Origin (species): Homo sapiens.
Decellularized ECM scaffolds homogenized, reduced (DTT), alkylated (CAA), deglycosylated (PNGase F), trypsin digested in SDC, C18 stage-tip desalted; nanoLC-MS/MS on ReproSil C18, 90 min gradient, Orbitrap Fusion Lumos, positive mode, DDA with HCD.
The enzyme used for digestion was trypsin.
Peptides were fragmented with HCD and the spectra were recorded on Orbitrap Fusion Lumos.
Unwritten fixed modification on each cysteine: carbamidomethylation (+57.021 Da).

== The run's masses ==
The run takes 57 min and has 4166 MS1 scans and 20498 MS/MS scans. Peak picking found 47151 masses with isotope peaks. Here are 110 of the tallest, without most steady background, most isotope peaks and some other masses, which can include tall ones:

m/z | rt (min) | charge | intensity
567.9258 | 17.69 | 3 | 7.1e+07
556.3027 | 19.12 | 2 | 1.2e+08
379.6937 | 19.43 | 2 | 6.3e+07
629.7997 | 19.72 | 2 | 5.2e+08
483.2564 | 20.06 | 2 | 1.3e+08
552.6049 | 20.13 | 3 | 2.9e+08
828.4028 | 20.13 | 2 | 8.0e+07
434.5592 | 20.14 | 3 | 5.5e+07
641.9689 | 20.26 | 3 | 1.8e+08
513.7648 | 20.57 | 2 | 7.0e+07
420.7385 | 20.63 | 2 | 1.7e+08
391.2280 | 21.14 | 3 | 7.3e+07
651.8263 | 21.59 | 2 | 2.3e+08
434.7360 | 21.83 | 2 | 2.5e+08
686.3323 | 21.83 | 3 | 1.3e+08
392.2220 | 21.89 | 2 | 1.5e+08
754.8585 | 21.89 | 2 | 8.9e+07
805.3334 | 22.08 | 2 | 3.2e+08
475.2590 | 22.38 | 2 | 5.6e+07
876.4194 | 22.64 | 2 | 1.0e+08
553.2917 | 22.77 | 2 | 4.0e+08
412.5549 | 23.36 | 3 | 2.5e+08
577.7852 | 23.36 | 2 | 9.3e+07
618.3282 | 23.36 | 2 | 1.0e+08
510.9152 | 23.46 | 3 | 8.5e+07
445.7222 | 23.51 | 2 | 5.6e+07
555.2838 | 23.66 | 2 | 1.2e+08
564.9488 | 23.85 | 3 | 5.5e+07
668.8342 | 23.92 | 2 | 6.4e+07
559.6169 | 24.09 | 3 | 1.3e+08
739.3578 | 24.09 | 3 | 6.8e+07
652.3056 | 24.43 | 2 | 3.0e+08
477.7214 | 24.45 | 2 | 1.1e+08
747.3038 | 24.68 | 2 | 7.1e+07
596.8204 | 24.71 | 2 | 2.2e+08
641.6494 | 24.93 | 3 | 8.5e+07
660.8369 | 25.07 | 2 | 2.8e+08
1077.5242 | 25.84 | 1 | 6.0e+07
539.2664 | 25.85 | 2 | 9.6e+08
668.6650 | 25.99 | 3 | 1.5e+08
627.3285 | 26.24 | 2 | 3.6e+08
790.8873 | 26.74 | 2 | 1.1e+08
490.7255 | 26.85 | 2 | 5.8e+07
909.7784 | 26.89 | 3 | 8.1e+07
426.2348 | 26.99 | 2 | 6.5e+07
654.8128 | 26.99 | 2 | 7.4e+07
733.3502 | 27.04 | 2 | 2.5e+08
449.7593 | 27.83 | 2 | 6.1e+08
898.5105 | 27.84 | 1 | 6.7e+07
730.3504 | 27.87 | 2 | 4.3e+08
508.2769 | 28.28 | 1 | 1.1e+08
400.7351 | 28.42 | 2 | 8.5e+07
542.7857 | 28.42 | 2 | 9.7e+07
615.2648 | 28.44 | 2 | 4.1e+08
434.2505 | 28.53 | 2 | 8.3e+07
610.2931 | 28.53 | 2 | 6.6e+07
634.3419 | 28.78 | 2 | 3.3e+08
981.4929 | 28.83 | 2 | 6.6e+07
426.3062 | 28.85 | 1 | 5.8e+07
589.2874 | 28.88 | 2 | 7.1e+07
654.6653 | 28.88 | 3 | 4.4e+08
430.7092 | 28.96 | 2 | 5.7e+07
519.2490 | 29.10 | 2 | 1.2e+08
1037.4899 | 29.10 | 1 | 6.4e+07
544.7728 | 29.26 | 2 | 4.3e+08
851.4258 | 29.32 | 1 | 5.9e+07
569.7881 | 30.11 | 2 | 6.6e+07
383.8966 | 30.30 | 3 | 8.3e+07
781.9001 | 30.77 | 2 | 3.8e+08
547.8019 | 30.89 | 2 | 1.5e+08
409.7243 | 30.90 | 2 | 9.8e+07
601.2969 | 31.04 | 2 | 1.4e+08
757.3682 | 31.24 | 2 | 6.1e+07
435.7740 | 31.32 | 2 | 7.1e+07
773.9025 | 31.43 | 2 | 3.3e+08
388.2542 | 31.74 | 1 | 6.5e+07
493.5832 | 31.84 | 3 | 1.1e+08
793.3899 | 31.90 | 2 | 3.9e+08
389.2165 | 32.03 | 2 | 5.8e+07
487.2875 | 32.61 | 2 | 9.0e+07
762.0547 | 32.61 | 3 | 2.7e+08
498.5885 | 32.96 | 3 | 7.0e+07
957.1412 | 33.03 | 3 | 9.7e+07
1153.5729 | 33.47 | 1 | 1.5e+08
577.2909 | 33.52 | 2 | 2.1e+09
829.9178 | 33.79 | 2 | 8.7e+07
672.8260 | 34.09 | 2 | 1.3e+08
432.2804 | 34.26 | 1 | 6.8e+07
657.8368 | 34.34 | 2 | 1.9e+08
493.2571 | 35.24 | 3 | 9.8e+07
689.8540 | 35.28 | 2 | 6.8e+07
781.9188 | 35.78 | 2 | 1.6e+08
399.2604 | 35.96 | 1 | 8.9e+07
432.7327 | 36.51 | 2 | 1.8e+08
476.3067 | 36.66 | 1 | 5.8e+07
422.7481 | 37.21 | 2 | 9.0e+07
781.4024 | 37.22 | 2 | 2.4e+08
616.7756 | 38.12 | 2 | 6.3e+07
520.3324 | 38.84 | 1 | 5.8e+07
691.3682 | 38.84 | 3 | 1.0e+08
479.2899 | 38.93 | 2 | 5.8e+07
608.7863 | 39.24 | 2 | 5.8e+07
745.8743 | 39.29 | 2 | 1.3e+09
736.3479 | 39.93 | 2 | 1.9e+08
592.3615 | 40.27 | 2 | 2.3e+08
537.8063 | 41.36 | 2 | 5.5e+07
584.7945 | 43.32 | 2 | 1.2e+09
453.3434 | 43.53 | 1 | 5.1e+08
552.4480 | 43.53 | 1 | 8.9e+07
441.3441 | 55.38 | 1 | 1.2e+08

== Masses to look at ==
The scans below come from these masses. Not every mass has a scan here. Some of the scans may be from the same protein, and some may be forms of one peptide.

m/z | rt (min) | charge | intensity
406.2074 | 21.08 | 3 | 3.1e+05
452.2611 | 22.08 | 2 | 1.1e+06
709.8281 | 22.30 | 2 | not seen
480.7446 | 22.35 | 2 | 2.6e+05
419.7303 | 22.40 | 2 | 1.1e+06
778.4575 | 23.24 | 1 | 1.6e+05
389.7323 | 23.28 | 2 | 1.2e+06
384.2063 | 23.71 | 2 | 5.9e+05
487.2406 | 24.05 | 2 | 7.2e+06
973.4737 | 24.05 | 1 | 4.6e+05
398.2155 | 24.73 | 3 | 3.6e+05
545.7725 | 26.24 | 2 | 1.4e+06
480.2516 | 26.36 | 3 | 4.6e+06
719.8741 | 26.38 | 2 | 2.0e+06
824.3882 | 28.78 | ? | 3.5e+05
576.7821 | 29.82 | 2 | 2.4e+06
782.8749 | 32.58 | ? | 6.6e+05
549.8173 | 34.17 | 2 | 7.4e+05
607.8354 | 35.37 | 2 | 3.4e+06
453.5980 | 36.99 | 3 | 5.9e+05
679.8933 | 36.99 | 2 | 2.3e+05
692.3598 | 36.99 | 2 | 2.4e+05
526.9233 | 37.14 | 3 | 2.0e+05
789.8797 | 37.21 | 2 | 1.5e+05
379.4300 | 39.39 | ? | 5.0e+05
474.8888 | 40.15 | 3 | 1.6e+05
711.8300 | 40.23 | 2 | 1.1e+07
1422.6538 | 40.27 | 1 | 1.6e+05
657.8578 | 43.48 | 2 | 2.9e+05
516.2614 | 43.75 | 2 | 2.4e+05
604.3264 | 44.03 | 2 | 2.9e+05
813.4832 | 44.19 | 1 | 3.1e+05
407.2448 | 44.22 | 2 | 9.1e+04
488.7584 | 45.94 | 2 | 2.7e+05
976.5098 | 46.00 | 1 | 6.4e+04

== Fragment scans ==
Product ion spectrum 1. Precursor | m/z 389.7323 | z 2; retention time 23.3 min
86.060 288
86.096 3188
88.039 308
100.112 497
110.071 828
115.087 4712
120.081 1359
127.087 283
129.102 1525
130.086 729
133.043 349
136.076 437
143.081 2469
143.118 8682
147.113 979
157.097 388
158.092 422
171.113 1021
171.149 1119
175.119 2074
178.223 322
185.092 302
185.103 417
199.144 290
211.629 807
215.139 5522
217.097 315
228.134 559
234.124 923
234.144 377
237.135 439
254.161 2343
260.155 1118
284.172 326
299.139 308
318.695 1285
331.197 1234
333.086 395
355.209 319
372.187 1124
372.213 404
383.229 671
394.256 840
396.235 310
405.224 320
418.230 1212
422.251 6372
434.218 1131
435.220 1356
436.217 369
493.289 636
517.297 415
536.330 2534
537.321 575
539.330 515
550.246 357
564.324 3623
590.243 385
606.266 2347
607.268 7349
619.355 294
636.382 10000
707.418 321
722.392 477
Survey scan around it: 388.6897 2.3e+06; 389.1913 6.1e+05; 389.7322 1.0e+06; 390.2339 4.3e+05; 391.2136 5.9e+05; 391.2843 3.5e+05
Best candidate: AAPRPAPV, 99%
From: Coiled-coil-helix-coiled-coil-helix domain-containing protein 2 (CHCHD2, Q9Y6H1) (or a close relative)
Fragment matches: 115.087 a2 | 143.081 b2 | 215.139 y2 | 318.695 y6^2 | 383.229 y4 | 396.235 b4 | 422.251 int APRP | 493.289 b5 | 536.330 a6 | 539.330 y5 | 564.324 b6 | 619.355 y6-NH3 | 636.382 y6 | 707.418 y7

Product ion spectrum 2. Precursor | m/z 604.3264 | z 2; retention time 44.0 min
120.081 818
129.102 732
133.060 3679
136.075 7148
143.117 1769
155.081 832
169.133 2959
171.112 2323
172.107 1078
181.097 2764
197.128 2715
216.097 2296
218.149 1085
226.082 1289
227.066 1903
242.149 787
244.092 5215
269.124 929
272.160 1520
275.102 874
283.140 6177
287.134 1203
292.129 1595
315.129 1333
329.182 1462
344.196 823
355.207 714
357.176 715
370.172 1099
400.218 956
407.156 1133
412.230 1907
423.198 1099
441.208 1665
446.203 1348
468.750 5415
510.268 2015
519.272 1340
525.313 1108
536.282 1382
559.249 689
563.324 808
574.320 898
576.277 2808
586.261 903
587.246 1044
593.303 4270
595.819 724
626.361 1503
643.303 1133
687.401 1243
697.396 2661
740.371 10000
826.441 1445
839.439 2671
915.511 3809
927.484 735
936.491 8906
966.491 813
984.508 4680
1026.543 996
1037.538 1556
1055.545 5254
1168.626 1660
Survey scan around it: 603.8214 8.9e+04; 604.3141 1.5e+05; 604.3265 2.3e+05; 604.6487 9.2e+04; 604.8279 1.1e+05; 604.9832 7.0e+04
Best candidate: GLTPVFGPYTR, 99%
From: Mesoderm-specific transcript homolog protein (MEST, Q5EB52)
Fragment matches: 120.081 Imm-F | 136.075 Imm-Y | 143.117 a2 | 171.112 b2 | 272.160 b3 | 344.196 int PVF | 468.750 y8^2 | 510.268 y9-H2O^2 | 519.272 y9^2 | 536.282 y4 | 576.277 y5-NH3 | 593.303 y5 | 740.371 y6 | 839.439 y7 | 936.491 y8 | 1037.538 y9

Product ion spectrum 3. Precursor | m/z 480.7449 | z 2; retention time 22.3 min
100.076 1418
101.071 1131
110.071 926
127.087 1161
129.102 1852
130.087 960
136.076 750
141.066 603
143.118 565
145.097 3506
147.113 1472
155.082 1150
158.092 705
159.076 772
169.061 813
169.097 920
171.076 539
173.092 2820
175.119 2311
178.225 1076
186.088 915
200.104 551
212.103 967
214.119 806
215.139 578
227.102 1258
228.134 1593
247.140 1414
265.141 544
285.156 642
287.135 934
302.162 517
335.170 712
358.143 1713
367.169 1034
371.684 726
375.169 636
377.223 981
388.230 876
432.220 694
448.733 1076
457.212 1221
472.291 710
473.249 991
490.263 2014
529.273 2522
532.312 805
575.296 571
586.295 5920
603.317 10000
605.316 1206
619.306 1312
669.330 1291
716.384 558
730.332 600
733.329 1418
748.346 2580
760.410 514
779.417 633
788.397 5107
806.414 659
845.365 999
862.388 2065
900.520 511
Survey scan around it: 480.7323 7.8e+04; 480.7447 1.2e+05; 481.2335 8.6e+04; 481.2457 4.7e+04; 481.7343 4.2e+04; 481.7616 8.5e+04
Best candidate: ATGQPEMVK, 95%
From: C-1-tetrahydrofolate synthase, cytoplasmic (MTHFD1, P11586)
Fragment matches: 101.071 Imm-Q | 129.102 y1-H2O | 130.087 y1-NH3 | 145.097 a2 | 147.113 y1 | 155.082 b2-H2O | 173.092 b2 | 212.103 b3-H2O | 287.135 int TGQ | 302.162 y5^2 | 358.143 int PEM | 377.223 y3 | 457.212 int PEMV | 586.295 y5-NH3 | 603.317 y5 | 788.397 y7

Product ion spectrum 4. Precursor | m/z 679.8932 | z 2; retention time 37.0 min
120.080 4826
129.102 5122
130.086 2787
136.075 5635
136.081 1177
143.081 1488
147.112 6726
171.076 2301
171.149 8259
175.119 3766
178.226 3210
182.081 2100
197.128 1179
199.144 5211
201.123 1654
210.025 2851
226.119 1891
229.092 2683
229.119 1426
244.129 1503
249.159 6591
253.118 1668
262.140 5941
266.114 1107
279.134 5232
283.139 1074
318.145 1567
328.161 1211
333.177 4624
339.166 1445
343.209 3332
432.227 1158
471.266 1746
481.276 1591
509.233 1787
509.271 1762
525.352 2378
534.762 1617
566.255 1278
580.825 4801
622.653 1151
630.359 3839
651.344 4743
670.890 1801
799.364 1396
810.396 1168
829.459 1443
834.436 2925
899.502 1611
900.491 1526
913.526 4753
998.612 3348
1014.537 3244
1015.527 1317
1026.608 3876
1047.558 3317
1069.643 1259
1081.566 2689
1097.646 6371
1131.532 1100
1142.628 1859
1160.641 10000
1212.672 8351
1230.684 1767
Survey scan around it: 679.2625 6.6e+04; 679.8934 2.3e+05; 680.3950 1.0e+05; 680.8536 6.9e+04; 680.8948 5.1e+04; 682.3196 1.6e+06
Best candidate: VVLGRPGFSIADK, 99%
From: Large ribosomal subunit protein uL5 (RPL11, P62913)
Fragment matches: 120.080 Imm-F | 129.102 y1-H2O | 130.086 y1-NH3 | 147.112 y1 | 171.149 a2 | 199.144 b2 | 201.123 int SI | 244.129 y2-H2O | 262.140 y2 | 333.177 y3 | 525.352 b5 | 580.825 y11^2 | 630.359 y12^2 | 670.890 parent-H2O^2 | 834.436 y8 | 913.526 b9 | 998.612 a10 | 1026.608 b10 | 1047.558 y10 | 1097.646 b11 | 1142.628 y11-H2O | 1160.641 y11 | 1212.672 b12

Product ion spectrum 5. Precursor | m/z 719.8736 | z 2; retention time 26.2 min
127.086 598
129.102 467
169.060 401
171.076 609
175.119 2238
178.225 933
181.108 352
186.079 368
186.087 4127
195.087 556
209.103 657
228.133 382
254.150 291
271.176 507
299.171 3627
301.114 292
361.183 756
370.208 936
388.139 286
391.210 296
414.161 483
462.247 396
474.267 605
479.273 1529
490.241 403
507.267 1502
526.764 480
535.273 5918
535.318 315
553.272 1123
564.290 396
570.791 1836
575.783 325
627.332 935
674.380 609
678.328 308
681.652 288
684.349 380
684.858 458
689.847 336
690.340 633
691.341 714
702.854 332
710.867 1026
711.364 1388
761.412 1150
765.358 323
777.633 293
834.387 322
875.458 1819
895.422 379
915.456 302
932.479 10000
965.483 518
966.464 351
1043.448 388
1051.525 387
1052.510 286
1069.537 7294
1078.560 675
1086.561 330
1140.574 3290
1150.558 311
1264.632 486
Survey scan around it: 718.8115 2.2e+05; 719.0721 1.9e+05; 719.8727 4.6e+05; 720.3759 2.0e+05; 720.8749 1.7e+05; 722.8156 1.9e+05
Best candidate: ANIAHGNSSIIADR, 99%
From: C-1-tetrahydrofolate synthase, cytoplasmic (MTHFD1, P11586)
Fragment matches: 169.060 b2-NH3 | 175.119 y1 | 181.108 int AH-CO | 186.087 b2 | 195.087 int HG | 209.103 int AH | 228.133 int NI | 271.176 a3 | 299.171 b3 | 361.183 y3 | 370.208 b4 | 474.267 y4 | 479.273 a5 | 490.241 b5-NH3 | 507.267 b5 | 526.764 y10-NH3^2 | 535.273 y10^2 | 564.290 b6 | 570.791 y11^2 | 627.332 y12^2 | 674.380 y6 | 678.328 b7 | 684.349 y13^2 | 710.867 parent-H2O^2 | 711.364 parent-NH3^2 | 761.412 y7 | 765.358 b8 | 834.387 b9-H2O | 875.458 y8 | 915.456 y9-NH3 | 932.479 y9 | 965.483 b10 | 1051.525 y10-H2O | 1052.510 y10-NH3 | 1069.537 y10 | 1078.560 b11 | 1140.574 y11 | 1264.632 b13

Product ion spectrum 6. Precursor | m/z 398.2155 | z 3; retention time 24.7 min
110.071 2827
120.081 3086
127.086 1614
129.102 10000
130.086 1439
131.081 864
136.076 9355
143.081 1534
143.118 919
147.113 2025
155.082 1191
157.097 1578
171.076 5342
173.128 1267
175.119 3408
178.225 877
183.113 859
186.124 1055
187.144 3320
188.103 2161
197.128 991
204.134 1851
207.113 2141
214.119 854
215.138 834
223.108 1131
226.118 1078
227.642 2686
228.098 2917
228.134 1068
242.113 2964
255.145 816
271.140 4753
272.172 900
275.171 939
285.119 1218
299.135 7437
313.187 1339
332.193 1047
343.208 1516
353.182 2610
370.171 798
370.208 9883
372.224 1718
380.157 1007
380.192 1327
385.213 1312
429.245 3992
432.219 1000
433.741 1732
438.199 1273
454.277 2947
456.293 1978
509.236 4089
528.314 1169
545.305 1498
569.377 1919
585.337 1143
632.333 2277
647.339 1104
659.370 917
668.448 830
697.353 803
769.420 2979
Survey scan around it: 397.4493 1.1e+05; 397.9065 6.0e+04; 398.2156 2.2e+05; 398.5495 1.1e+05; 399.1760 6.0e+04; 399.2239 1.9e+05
Best candidate: QLNGTYAIAGGK, 70% / PGVEANPGPLNK, 10% / other, 20%
From: Tyrosine-protein kinase ZAP-70 (ZAP70, P43403), if the peptide is right
Fragment matches, assuming the first: 129.102 y1-H2O | 130.086 y1-NH3 | 131.081 y3^2 | 136.076 Imm-Y | 147.113 y1 | 186.124 y2-H2O | 204.134 y2 | 332.193 y4

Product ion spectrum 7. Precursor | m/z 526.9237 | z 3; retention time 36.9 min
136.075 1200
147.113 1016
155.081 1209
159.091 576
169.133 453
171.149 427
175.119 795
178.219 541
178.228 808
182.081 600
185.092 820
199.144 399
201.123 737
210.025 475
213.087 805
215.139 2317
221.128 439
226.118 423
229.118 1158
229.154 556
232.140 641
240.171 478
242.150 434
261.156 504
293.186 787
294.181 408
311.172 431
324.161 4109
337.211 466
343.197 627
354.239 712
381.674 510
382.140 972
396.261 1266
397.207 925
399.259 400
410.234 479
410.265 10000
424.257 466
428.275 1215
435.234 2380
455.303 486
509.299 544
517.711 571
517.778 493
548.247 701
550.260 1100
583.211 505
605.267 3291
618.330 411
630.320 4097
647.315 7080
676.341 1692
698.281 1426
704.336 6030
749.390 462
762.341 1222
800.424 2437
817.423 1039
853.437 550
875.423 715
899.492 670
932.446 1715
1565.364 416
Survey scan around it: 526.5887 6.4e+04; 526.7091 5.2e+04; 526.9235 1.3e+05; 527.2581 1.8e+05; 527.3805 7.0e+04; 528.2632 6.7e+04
Best candidate: RFEDGVLDPDYPR, 99%
From: Vitronectin (VTN, P04004)
Fragment matches: 136.075 Imm-Y | 175.119 y1 | 324.161 y5^2 | 381.674 y6^2 | 435.234 y3 | 548.247 b4 | 550.260 y4 | 605.267 b5 | 647.315 y5 | 676.341 a6 | 704.336 b6 | 762.341 y6 | 817.423 b7 | 875.423 y7 | 932.446 b8

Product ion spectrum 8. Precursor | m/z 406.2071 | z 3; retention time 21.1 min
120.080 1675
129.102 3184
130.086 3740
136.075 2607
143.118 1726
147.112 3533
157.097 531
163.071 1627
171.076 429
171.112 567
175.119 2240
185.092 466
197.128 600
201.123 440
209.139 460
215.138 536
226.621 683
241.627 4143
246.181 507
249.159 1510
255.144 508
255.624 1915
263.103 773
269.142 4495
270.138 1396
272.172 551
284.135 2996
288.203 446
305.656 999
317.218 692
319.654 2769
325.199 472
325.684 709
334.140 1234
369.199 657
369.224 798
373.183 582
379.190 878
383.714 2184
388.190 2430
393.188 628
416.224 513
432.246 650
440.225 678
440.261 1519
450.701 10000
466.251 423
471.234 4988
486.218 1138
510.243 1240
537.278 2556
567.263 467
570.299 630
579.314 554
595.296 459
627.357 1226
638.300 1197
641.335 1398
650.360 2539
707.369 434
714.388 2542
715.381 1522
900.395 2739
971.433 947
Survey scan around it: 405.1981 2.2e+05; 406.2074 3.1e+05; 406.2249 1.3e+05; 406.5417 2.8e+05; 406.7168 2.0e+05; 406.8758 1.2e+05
Best candidate: SREHGAFDAVK, 99%
From: C-1-tetrahydrofolate synthase, cytoplasmic (MTHFD1, P11586)
Fragment matches: 120.080 Imm-F | 129.102 y1-H2O | 130.086 y1-NH3 | 143.118 int AV-CO | 147.112 y1 | 171.112 int AV | 246.181 y2 | 255.624 b4^2 | 263.103 int FD | 284.135 b5^2 | 317.218 y3 | 319.654 b6^2 | 334.140 int AFD | 373.183 b3 | 393.188 b7^2 | 432.246 y4 | 450.701 b8^2 | 486.218 b9^2 | 510.243 b4 | 567.263 b5 | 579.314 y5 | 638.300 b6 | 707.369 y7 | 900.395 b8 | 971.433 b9

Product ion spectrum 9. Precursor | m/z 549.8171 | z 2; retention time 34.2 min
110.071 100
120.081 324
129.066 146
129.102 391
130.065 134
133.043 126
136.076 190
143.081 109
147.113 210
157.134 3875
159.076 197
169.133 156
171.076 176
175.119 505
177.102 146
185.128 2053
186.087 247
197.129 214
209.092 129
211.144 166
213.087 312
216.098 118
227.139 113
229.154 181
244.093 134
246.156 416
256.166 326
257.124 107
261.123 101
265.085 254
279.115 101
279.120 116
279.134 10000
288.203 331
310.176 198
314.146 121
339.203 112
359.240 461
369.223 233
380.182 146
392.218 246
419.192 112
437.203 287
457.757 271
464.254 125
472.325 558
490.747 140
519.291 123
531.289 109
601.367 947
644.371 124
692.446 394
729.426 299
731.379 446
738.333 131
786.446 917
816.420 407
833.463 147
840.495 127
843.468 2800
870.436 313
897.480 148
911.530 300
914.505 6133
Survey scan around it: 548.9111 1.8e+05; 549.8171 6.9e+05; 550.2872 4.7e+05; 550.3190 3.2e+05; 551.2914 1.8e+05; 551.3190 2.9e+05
Best candidate: AIAGGQELLAR, 99%
From: Protein transport protein Sec31A (SEC31A, O94979)
Fragment matches: 129.066 int AG | 157.134 a2 | 175.119 y1 | 185.128 b2 | 186.087 int GQ | 246.156 y2 | 256.166 b3 | 314.146 int AGGQ | 359.240 y3 | 457.757 y9^2 | 472.325 y4 | 601.367 y5 | 729.426 y6 | 786.446 y7 | 843.468 y8 | 897.480 y9-NH3 | 914.505 y9

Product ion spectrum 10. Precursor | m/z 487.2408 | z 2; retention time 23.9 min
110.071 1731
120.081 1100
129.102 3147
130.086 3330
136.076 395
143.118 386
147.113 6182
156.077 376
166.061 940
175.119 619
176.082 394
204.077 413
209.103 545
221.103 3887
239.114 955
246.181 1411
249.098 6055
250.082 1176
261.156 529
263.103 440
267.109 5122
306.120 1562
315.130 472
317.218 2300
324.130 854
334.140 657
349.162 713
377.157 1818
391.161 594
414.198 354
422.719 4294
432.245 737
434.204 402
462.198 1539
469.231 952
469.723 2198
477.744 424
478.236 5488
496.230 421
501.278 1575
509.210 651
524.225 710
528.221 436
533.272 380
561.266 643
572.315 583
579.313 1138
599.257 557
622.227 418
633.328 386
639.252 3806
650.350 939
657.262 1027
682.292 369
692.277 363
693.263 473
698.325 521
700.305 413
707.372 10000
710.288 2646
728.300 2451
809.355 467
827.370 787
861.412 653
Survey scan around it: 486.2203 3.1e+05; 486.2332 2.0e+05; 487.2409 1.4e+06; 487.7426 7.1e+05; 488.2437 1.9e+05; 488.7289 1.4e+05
Relative to scan 8, this peptide measures about 243.13 Da lighter. The peaks in common include that scan's y1, y2, y3, y4, y5 and y7. Moved by the same mass: scan 8's b4 to 267.109 (b2 here), b5 to 324.130 (b3 here), b8 to 657.262 (b6 here), b9 to 728.300 (b7 here).
Best candidate: EHGAFDAVK, 99%
From: C-1-tetrahydrofolate synthase, cytoplasmic (MTHFD1, P11586)
Fragment matches: 110.071 Imm-H | 120.081 Imm-F | 129.102 y1-H2O | 130.086 y1-NH3 | 147.113 y1 | 239.114 a2 | 246.181 y2 | 249.098 b2-H2O | 263.103 int FD | 267.109 b2 | 306.120 b3-H2O | 317.218 y3 | 324.130 b3 | 334.140 int AFD | 377.157 b4-H2O | 391.161 int GAFD | 422.719 y8^2 | 432.245 y4 | 478.236 parent-H2O^2 | 524.225 b5-H2O | 579.313 y5 | 633.328 y6-NH3 | 639.252 b6-H2O | 650.350 y6 | 657.262 b6 | 700.305 a7 | 707.372 y7 | 710.288 b7-H2O | 728.300 b7 | 809.355 b8-H2O | 827.370 b8

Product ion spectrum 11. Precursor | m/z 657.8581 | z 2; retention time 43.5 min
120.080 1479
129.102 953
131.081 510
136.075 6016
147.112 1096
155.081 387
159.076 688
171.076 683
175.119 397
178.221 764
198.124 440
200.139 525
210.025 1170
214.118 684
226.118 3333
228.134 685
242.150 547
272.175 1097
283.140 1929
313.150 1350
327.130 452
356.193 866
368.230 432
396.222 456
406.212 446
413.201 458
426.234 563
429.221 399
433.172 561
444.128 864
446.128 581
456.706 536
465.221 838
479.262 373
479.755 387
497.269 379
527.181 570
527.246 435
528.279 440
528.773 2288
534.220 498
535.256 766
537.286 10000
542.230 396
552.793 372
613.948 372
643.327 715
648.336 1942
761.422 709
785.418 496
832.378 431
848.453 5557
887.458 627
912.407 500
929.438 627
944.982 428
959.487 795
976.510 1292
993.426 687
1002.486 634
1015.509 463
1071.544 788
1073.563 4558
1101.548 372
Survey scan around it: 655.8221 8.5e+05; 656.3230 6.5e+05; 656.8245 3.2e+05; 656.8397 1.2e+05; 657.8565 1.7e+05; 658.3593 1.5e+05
Best candidate: AGIPQSIIECVK, 99%
From: Poly(rC)-binding protein 2 (PCBP2, Q15366)
Fragment matches: 129.102 y1-H2O | 147.112 y1 | 198.124 int PQ-CO | 226.118 int PQ | 242.150 b3 | 313.150 int PQS | 396.222 int GIPQ | 406.212 y3 | 426.234 int IPQS | 479.755 y8-H2O^2 | 528.279 y9-H2O^2 | 528.773 y9-NH3^2 | 535.256 y4 | 537.286 y9^2 | 648.336 y5 | 761.422 y6 | 848.453 y7 | 959.487 y8-NH3 | 976.510 y8 | 1073.563 y9

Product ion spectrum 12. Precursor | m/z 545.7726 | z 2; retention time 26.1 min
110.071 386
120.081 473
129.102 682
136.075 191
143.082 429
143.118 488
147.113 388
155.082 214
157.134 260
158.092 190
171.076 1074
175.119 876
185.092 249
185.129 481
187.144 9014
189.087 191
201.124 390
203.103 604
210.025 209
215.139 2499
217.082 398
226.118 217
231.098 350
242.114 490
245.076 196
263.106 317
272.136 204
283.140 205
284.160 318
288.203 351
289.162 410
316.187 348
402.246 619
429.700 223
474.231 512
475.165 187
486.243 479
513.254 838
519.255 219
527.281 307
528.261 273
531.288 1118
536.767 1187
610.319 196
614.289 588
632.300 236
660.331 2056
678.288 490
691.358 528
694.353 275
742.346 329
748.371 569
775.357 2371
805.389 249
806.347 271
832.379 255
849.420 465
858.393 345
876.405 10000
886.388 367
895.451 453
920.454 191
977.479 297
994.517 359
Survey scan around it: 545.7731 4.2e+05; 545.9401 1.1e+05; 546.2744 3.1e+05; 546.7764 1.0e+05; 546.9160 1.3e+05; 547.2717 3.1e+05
Best candidate: TLTDEEINR, 99%
From: C-1-tetrahydrofolate synthase, cytoplasmic (MTHFD1, P11586)
Fragment matches: 158.092 y1-NH3 | 175.119 y1 | 187.144 a2 | 189.087 int TD-CO | 215.139 b2 | 217.082 int TD | 245.076 int DE | 272.136 y2-NH3 | 289.162 y2 | 316.187 b3 | 402.246 y3 | 429.700 y7-H2O^2 | 475.165 int TDEE | 486.243 y8-H2O^2 | 531.288 y4 | 536.767 parent-H2O^2 | 660.331 y5 | 775.357 y6 | 858.393 y7-H2O | 876.405 y7

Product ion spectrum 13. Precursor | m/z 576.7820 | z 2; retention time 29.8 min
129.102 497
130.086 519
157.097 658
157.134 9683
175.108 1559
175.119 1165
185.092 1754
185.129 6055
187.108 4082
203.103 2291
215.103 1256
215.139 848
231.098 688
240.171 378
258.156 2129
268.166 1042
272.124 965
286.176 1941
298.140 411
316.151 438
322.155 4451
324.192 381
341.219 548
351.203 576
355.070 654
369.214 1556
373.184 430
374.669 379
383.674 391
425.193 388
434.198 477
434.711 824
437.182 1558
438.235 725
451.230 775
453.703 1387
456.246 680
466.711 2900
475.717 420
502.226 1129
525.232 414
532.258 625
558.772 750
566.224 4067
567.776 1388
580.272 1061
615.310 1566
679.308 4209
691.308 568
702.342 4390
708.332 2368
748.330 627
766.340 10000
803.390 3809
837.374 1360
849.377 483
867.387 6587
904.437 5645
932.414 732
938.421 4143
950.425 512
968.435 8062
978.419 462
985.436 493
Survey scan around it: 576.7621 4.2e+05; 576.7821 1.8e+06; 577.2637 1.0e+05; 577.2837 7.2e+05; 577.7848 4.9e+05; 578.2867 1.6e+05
Best candidate: ALTTSLEDM[Oxidation]R, 99%
From: C-1-tetrahydrofolate synthase, cytoplasmic (MTHFD1, P11586)
Fragment matches: 157.134 a2 | 175.108 int TT-CO | 175.119 y1 | 185.092 int TT-H2O | 185.129 b2 | 203.103 int TT | 215.139 int LT | 258.156 y2-CH4SO | 268.166 b3-H2O | 286.176 b3 | 322.155 y2 | 369.214 b4-H2O | 373.184 y3-CH4SO | 374.669 y6-H2O^2 | 383.674 y6^2 | 425.193 y7-H2O^2 | 434.198 y7^2 | 437.182 y3 | 456.246 b5-H2O | 475.717 y8-H2O^2 | 502.226 y4-CH4SO | 532.258 y9-H2O^2 | 566.224 y4 | 567.776 parent-H2O^2 | 615.310 y5-CH4SO | 679.308 y5 | 702.342 y6-CH4SO | 748.330 y6-H2O | 766.340 y6 | 803.390 y7-CH4SO | 849.377 y7-H2O | 867.387 y7 | 904.437 y8-CH4SO | 950.425 y8-H2O | 968.435 y8

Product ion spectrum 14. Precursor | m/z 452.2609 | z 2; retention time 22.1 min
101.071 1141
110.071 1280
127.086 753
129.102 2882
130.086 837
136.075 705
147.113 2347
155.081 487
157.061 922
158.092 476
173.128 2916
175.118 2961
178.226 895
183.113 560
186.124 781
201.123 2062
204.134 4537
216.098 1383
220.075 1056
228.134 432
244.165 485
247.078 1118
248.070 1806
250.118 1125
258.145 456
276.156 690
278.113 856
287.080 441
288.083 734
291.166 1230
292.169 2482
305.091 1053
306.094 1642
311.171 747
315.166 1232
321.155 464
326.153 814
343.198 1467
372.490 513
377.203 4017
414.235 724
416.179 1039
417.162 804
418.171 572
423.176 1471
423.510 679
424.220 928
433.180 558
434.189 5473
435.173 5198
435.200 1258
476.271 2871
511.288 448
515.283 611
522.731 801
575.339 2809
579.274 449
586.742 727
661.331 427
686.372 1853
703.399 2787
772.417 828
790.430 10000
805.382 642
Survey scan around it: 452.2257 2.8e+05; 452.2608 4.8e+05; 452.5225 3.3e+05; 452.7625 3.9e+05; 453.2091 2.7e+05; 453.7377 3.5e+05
Best candidate: ISQVVTEK, 99%
From: Protein transport protein Sec31A (SEC31A, O94979)
Fragment matches: 101.071 Imm-Q | 129.102 y1-H2O | 130.086 y1-NH3 | 147.113 y1 | 173.128 a2 | 183.113 b2-H2O | 201.123 b2 | 258.145 y2-H2O | 276.156 y2 | 311.171 b3-H2O | 315.166 int SQV | 343.198 y6-H2O^2 | 377.203 y3 | 414.235 int SQVV | 476.271 y4 | 575.339 y5 | 686.372 y6-NH3 | 703.399 y6 | 772.417 y7-H2O | 790.430 y7

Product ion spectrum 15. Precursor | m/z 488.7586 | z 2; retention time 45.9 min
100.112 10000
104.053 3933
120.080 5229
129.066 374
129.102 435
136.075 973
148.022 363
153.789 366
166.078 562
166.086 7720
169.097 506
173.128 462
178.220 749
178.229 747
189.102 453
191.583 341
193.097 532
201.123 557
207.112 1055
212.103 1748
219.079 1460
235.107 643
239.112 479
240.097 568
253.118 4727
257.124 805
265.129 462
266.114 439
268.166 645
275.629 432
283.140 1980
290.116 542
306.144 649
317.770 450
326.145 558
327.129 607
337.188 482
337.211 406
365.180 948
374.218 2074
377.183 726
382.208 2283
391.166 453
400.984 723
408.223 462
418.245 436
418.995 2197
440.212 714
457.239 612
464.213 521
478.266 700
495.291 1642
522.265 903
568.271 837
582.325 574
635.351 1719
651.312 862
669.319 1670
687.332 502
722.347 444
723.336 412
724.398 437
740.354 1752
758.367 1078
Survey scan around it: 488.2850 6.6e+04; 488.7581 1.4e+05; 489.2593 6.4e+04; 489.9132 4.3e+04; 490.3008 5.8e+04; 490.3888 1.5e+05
Best candidate: NPAVLSAASF, 99%
From: Protein transport protein Sec31A (SEC31A, O94979)
Fragment matches: 120.080 Imm-F | 166.086 y1 | 169.097 int PA | 173.128 int LS-CO | 201.123 int LS | 212.103 b2 | 235.107 y2-H2O | 253.118 y2 | 265.129 b3-H2O | 266.114 b3-NH3 | 268.166 int PAV | 283.140 b3 | 306.144 y3-H2O | 365.180 b4-NH3 | 377.183 y4-H2O | 382.208 b4 | 464.213 y5-H2O | 478.266 b5-NH3 | 495.291 b5 | 582.325 b6 | 635.351 b7-H2O | 724.398 b8

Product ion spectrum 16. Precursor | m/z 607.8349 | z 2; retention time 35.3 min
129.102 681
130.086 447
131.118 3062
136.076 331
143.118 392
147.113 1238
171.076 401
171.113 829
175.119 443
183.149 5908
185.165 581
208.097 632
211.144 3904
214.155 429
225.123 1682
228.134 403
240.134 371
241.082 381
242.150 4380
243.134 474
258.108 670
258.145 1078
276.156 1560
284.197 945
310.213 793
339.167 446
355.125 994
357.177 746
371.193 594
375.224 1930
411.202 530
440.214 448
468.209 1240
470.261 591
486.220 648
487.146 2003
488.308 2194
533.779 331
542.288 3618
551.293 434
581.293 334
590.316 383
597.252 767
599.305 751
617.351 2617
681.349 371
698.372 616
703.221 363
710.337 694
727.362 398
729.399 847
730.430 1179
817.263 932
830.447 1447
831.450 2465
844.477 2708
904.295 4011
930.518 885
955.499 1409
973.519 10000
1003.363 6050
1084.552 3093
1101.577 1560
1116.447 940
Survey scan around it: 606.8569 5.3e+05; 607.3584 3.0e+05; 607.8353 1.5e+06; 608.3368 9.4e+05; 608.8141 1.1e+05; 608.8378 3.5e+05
Best candidate: IQENLELVEK, 99%
From: C-1-tetrahydrofolate synthase, cytoplasmic (MTHFD1, P11586)
Fragment matches: 129.102 y1-H2O | 130.086 y1-NH3 | 147.113 y1 | 214.155 a2 | 225.123 b2-NH3 | 228.134 int NL | 242.150 b2 | 243.134 int LE | 258.108 int QE | 258.145 y2-H2O | 276.156 y2 | 339.167 int ENL-H2O | 357.177 int ENL | 371.193 b3 | 375.224 y3 | 468.209 b4-NH3 | 470.261 int NLEL | 486.220 int ENLE | 488.308 y4 | 542.288 y9-H2O^2 | 551.293 y9^2 | 581.293 b5-NH3 | 617.351 y5 | 710.337 b6-NH3 | 727.362 b6 | 730.430 y6 | 844.477 y7 | 973.519 y8 | 1084.552 y9-NH3 | 1101.577 y9

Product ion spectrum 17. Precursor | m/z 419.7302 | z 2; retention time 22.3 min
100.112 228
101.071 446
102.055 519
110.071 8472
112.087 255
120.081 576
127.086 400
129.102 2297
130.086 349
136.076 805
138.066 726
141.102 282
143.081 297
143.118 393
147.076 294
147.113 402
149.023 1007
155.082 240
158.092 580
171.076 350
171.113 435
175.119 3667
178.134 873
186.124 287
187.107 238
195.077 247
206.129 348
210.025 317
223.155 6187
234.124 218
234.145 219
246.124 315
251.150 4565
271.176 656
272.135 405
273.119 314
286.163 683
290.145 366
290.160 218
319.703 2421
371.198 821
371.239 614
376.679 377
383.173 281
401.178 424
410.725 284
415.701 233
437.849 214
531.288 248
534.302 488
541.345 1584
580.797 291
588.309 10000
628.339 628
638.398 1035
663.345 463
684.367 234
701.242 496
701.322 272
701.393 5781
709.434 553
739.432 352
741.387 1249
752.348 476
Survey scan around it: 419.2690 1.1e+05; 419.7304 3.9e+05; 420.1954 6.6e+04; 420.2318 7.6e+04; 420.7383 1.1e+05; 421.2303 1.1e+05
Best candidate: HLGLQN[Deamidated]R, 98%
From: Mesoderm-specific transcript homolog protein (MEST, Q5EB52)
Fragment matches: 101.071 Imm-Q | 110.071 Imm-H | 112.087 Imm-R-NH3 | 143.118 int LG-CO | 158.092 y1-NH3 | 171.113 int LG | 175.119 y1 | 223.155 a2 | 251.150 b2 | 272.135 y2-H2O | 273.119 y2-NH3 | 290.145 y2 | 290.160 b3-H2O | 401.178 y3-NH3 | 410.725 parent-H2O^2 | 531.288 y4 | 588.309 y5 | 684.367 y6-NH3 | 701.393 y6

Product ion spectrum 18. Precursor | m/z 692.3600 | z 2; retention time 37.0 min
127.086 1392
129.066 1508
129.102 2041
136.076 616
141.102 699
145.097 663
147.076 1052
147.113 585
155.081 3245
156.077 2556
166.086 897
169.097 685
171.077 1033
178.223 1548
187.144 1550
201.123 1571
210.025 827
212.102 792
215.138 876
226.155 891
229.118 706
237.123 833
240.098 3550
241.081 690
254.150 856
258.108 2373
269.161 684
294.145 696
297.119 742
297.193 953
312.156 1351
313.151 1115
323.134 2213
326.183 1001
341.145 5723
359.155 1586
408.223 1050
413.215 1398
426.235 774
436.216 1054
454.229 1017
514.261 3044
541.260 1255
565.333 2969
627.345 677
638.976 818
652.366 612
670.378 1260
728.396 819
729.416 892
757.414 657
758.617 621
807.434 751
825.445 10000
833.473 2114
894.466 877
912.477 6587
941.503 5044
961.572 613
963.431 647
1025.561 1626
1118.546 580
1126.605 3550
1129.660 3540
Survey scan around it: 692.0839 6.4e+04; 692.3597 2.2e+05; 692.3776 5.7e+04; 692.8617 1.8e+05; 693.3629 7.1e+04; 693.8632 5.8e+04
Best candidate: EQTLSPTITSGLH, 99%
From: Protein transport protein Sec31A (SEC31A, O94979)
Fragment matches: 156.077 y1 | 187.144 int TL-CO | 201.123 int LS | 215.138 int TL | 240.098 b2-H2O | 241.081 b2-NH3 | 258.108 b2 | 269.161 y2 | 326.183 y3 | 341.145 b3-H2O | 359.155 b3 | 413.215 y4 | 454.229 b4-H2O | 514.261 y5 | 541.260 b5-H2O | 627.345 y6 | 728.396 y7 | 807.434 y8-H2O | 825.445 y8 | 894.466 y9-H2O | 912.477 y9 | 1025.561 y10 | 1126.605 y11

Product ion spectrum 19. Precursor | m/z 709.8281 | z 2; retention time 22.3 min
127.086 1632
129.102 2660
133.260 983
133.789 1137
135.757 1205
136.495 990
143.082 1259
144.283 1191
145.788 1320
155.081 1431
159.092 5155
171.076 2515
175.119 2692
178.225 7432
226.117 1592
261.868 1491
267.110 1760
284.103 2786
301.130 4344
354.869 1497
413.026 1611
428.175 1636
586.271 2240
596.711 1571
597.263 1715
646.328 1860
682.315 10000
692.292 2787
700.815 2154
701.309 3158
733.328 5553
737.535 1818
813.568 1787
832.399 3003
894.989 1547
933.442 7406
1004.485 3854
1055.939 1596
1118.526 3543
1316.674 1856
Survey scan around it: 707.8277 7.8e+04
Best candidate: WNNATVTTCHSK, 90%
From: C-1-tetrahydrofolate synthase, cytoplasmic (MTHFD1, P11586)
Fragment matches: 129.102 y1-H2O | 159.092 Imm-W | 284.103 b2-NH3 | 301.130 b2 | 701.309 parent-NH3^2 | 733.328 y6 | 832.399 y7 | 933.442 y8 | 1004.485 y9 | 1118.526 y10

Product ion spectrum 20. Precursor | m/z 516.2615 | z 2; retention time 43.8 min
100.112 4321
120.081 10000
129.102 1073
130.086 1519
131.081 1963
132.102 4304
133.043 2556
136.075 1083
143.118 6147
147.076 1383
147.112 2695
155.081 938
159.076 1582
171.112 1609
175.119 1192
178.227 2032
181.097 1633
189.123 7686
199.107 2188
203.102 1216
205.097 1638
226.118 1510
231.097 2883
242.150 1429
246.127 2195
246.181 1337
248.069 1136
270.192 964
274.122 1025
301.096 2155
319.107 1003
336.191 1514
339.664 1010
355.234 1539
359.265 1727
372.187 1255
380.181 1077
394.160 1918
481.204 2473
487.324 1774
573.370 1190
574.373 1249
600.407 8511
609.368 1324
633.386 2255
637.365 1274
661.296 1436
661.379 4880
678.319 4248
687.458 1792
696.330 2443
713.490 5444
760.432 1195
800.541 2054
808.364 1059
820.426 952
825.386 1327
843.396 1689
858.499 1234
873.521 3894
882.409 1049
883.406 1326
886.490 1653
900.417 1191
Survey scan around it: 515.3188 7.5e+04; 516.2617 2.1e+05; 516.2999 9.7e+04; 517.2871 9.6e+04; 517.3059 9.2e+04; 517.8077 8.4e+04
Best candidate: QPSQGPTFGI, 65% / other, 35%
From: C-1-tetrahydrofolate synthase, cytoplasmic (MTHFD1, P11586), if the peptide is right
Fragment matches: 120.081 Imm-F | 132.102 y1 | 171.112 y2-H2O | 189.123 y2 | 226.118 b2 | 336.191 y3 | 481.204 b5-NH3 | 678.319 b7-H2O | 696.330 b7 | 825.386 b8-H2O | 843.396 b8 | 882.409 b9-H2O | 900.417 b9

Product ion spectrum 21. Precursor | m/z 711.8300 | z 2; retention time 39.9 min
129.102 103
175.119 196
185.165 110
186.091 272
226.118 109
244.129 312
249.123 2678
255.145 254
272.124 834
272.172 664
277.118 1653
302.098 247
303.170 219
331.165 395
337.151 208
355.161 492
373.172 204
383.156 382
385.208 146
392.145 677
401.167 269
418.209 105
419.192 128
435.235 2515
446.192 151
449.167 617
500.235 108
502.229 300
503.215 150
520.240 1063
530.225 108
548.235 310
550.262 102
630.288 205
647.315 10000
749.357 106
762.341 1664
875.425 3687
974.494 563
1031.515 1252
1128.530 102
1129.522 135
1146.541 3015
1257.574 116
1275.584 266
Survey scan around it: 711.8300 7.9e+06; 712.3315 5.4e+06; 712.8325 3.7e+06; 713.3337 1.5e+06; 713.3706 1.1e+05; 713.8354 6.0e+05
Relative to scan 7, this peptide measures about 156.10 Da lighter. Recurring here: that scan's y1, y3, y4, y5, y6 and y7. Shifted by that mass: that scan's b4 to 392.145 (b3 here), b5 to 449.167 (b4 here), b6 to 548.235 (b5 here).
Best candidate: FEDGVLDPDYPR, 99%
From: Vitronectin (VTN, P04004)
Fragment matches: 175.119 y1 | 249.123 a2 | 255.145 y2-NH3 | 272.124 int DGV | 272.172 y2 | 277.118 b2 | 302.098 int EDG | 385.208 int DGVL | 392.145 b3 | 401.167 int EDGV | 418.209 y3-NH3 | 435.235 y3 | 449.167 b4 | 520.240 a5 | 530.225 b5-H2O | 548.235 b5 | 550.262 y4 | 630.288 y5-NH3 | 647.315 y5 | 762.341 y6 | 875.425 y7 | 974.494 y8 | 1031.515 y9 | 1128.530 y10-H2O | 1129.522 y10-NH3 | 1146.541 y10 | 1257.574 y11-H2O | 1275.584 y11

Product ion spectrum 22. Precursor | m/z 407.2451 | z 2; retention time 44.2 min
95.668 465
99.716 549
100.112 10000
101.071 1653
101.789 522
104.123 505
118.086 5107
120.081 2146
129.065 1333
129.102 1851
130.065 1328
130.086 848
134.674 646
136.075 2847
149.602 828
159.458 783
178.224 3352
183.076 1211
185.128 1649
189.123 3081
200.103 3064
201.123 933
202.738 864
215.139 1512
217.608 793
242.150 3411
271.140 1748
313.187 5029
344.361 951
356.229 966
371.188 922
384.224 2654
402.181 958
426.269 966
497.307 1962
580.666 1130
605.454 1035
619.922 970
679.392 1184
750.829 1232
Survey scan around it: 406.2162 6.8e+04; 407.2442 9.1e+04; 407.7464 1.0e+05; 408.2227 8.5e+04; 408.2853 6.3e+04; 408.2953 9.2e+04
Best candidate: GALALAQAV, 99%
From: C-1-tetrahydrofolate synthase, cytoplasmic (MTHFD1, P11586)
Fragment matches: 101.071 a2 | 118.086 y1 | 129.065 b2 | 189.123 y2 | 242.150 b3 | 271.140 int AQA | 313.187 b4 | 371.188 y4-NH3 | 384.224 int ALAQ | 426.269 b5 | 497.307 b6

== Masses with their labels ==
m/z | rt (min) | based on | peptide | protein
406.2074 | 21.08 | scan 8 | SREHGAFDAVK | MTHFD1
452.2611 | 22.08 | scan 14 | ISQVVTEK | SEC31A
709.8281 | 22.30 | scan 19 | WNNATVTTCHSK | MTHFD1
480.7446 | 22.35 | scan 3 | ATGQPEMVK | MTHFD1
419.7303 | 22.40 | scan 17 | HLGLQN[Deamidated]R | MEST
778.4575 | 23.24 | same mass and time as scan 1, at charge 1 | AAPRPAPV | CHCHD2 (or a close relative)
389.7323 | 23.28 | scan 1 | AAPRPAPV | CHCHD2 (or a close relative)
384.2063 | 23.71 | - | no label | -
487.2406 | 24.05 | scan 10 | EHGAFDAVK | MTHFD1
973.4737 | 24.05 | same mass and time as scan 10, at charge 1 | EHGAFDAVK | MTHFD1
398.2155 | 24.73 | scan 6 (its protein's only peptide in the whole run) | QLNGTYAIAGGK (uncertain) | ZAP70, if the peptide is right (rests on one peptide)
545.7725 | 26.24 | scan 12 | TLTDEEINR | MTHFD1
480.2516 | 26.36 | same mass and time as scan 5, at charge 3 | ANIAHGNSSIIADR | MTHFD1
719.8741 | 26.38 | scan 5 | ANIAHGNSSIIADR | MTHFD1
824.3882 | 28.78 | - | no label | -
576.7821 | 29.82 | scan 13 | ALTTSLEDM[Oxidation]R | MTHFD1
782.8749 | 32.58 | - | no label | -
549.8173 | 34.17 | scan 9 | AIAGGQELLAR | SEC31A
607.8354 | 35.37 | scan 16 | IQENLELVEK | MTHFD1
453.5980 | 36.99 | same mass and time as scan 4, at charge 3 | VVLGRPGFSIADK | RPL11
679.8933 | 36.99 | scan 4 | VVLGRPGFSIADK | RPL11
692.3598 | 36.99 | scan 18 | EQTLSPTITSGLH | SEC31A
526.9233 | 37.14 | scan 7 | RFEDGVLDPDYPR | VTN
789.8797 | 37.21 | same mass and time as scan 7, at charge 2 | RFEDGVLDPDYPR | VTN
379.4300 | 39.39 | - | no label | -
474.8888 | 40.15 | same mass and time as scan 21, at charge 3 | FEDGVLDPDYPR | VTN
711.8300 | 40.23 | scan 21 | FEDGVLDPDYPR | VTN
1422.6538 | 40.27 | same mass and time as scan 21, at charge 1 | FEDGVLDPDYPR | VTN
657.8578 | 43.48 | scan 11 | AGIPQSIIECVK | PCBP2
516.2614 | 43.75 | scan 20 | QPSQGPTFGI (uncertain) | MTHFD1, if the peptide is right
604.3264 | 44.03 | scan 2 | GLTPVFGPYTR | MEST
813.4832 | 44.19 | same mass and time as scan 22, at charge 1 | GALALAQAV | MTHFD1
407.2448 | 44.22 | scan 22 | GALALAQAV | MTHFD1
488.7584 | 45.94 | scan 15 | NPAVLSAASF | SEC31A
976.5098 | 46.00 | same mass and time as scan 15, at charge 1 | NPAVLSAASF | SEC31A

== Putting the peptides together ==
- Scans 2 and 17: 2 peptides of Mesoderm-specific transcript homolog protein (MEST, Q5EB52). These scans cover residues 133-139 and 216-226 of its 335 residues.
- Scans 3, 5, 8, 10, 12, 13, 16, 19 and 22: 9 peptides of C-1-tetrahydrofolate synthase, cytoplasmic (MTHFD1, P11586). These scans cover residues 187-198, 215-223, 509-517, 574-583, 640-653, 724-733, 774-784 and 794-802 of its 935 residues. Scan 20 may belong here too.
- Scans 7 and 21: 2 peptides of Vitronectin (VTN, P04004). These scans cover residues 229-241 of its 478 residues.
- Scans 9, 14, 15 and 18: 4 peptides of Protein transport protein Sec31A (SEC31A, O94979). These scans cover residues 315-324, 429-436, 602-612 and 1159-1171 of its 1220 residues.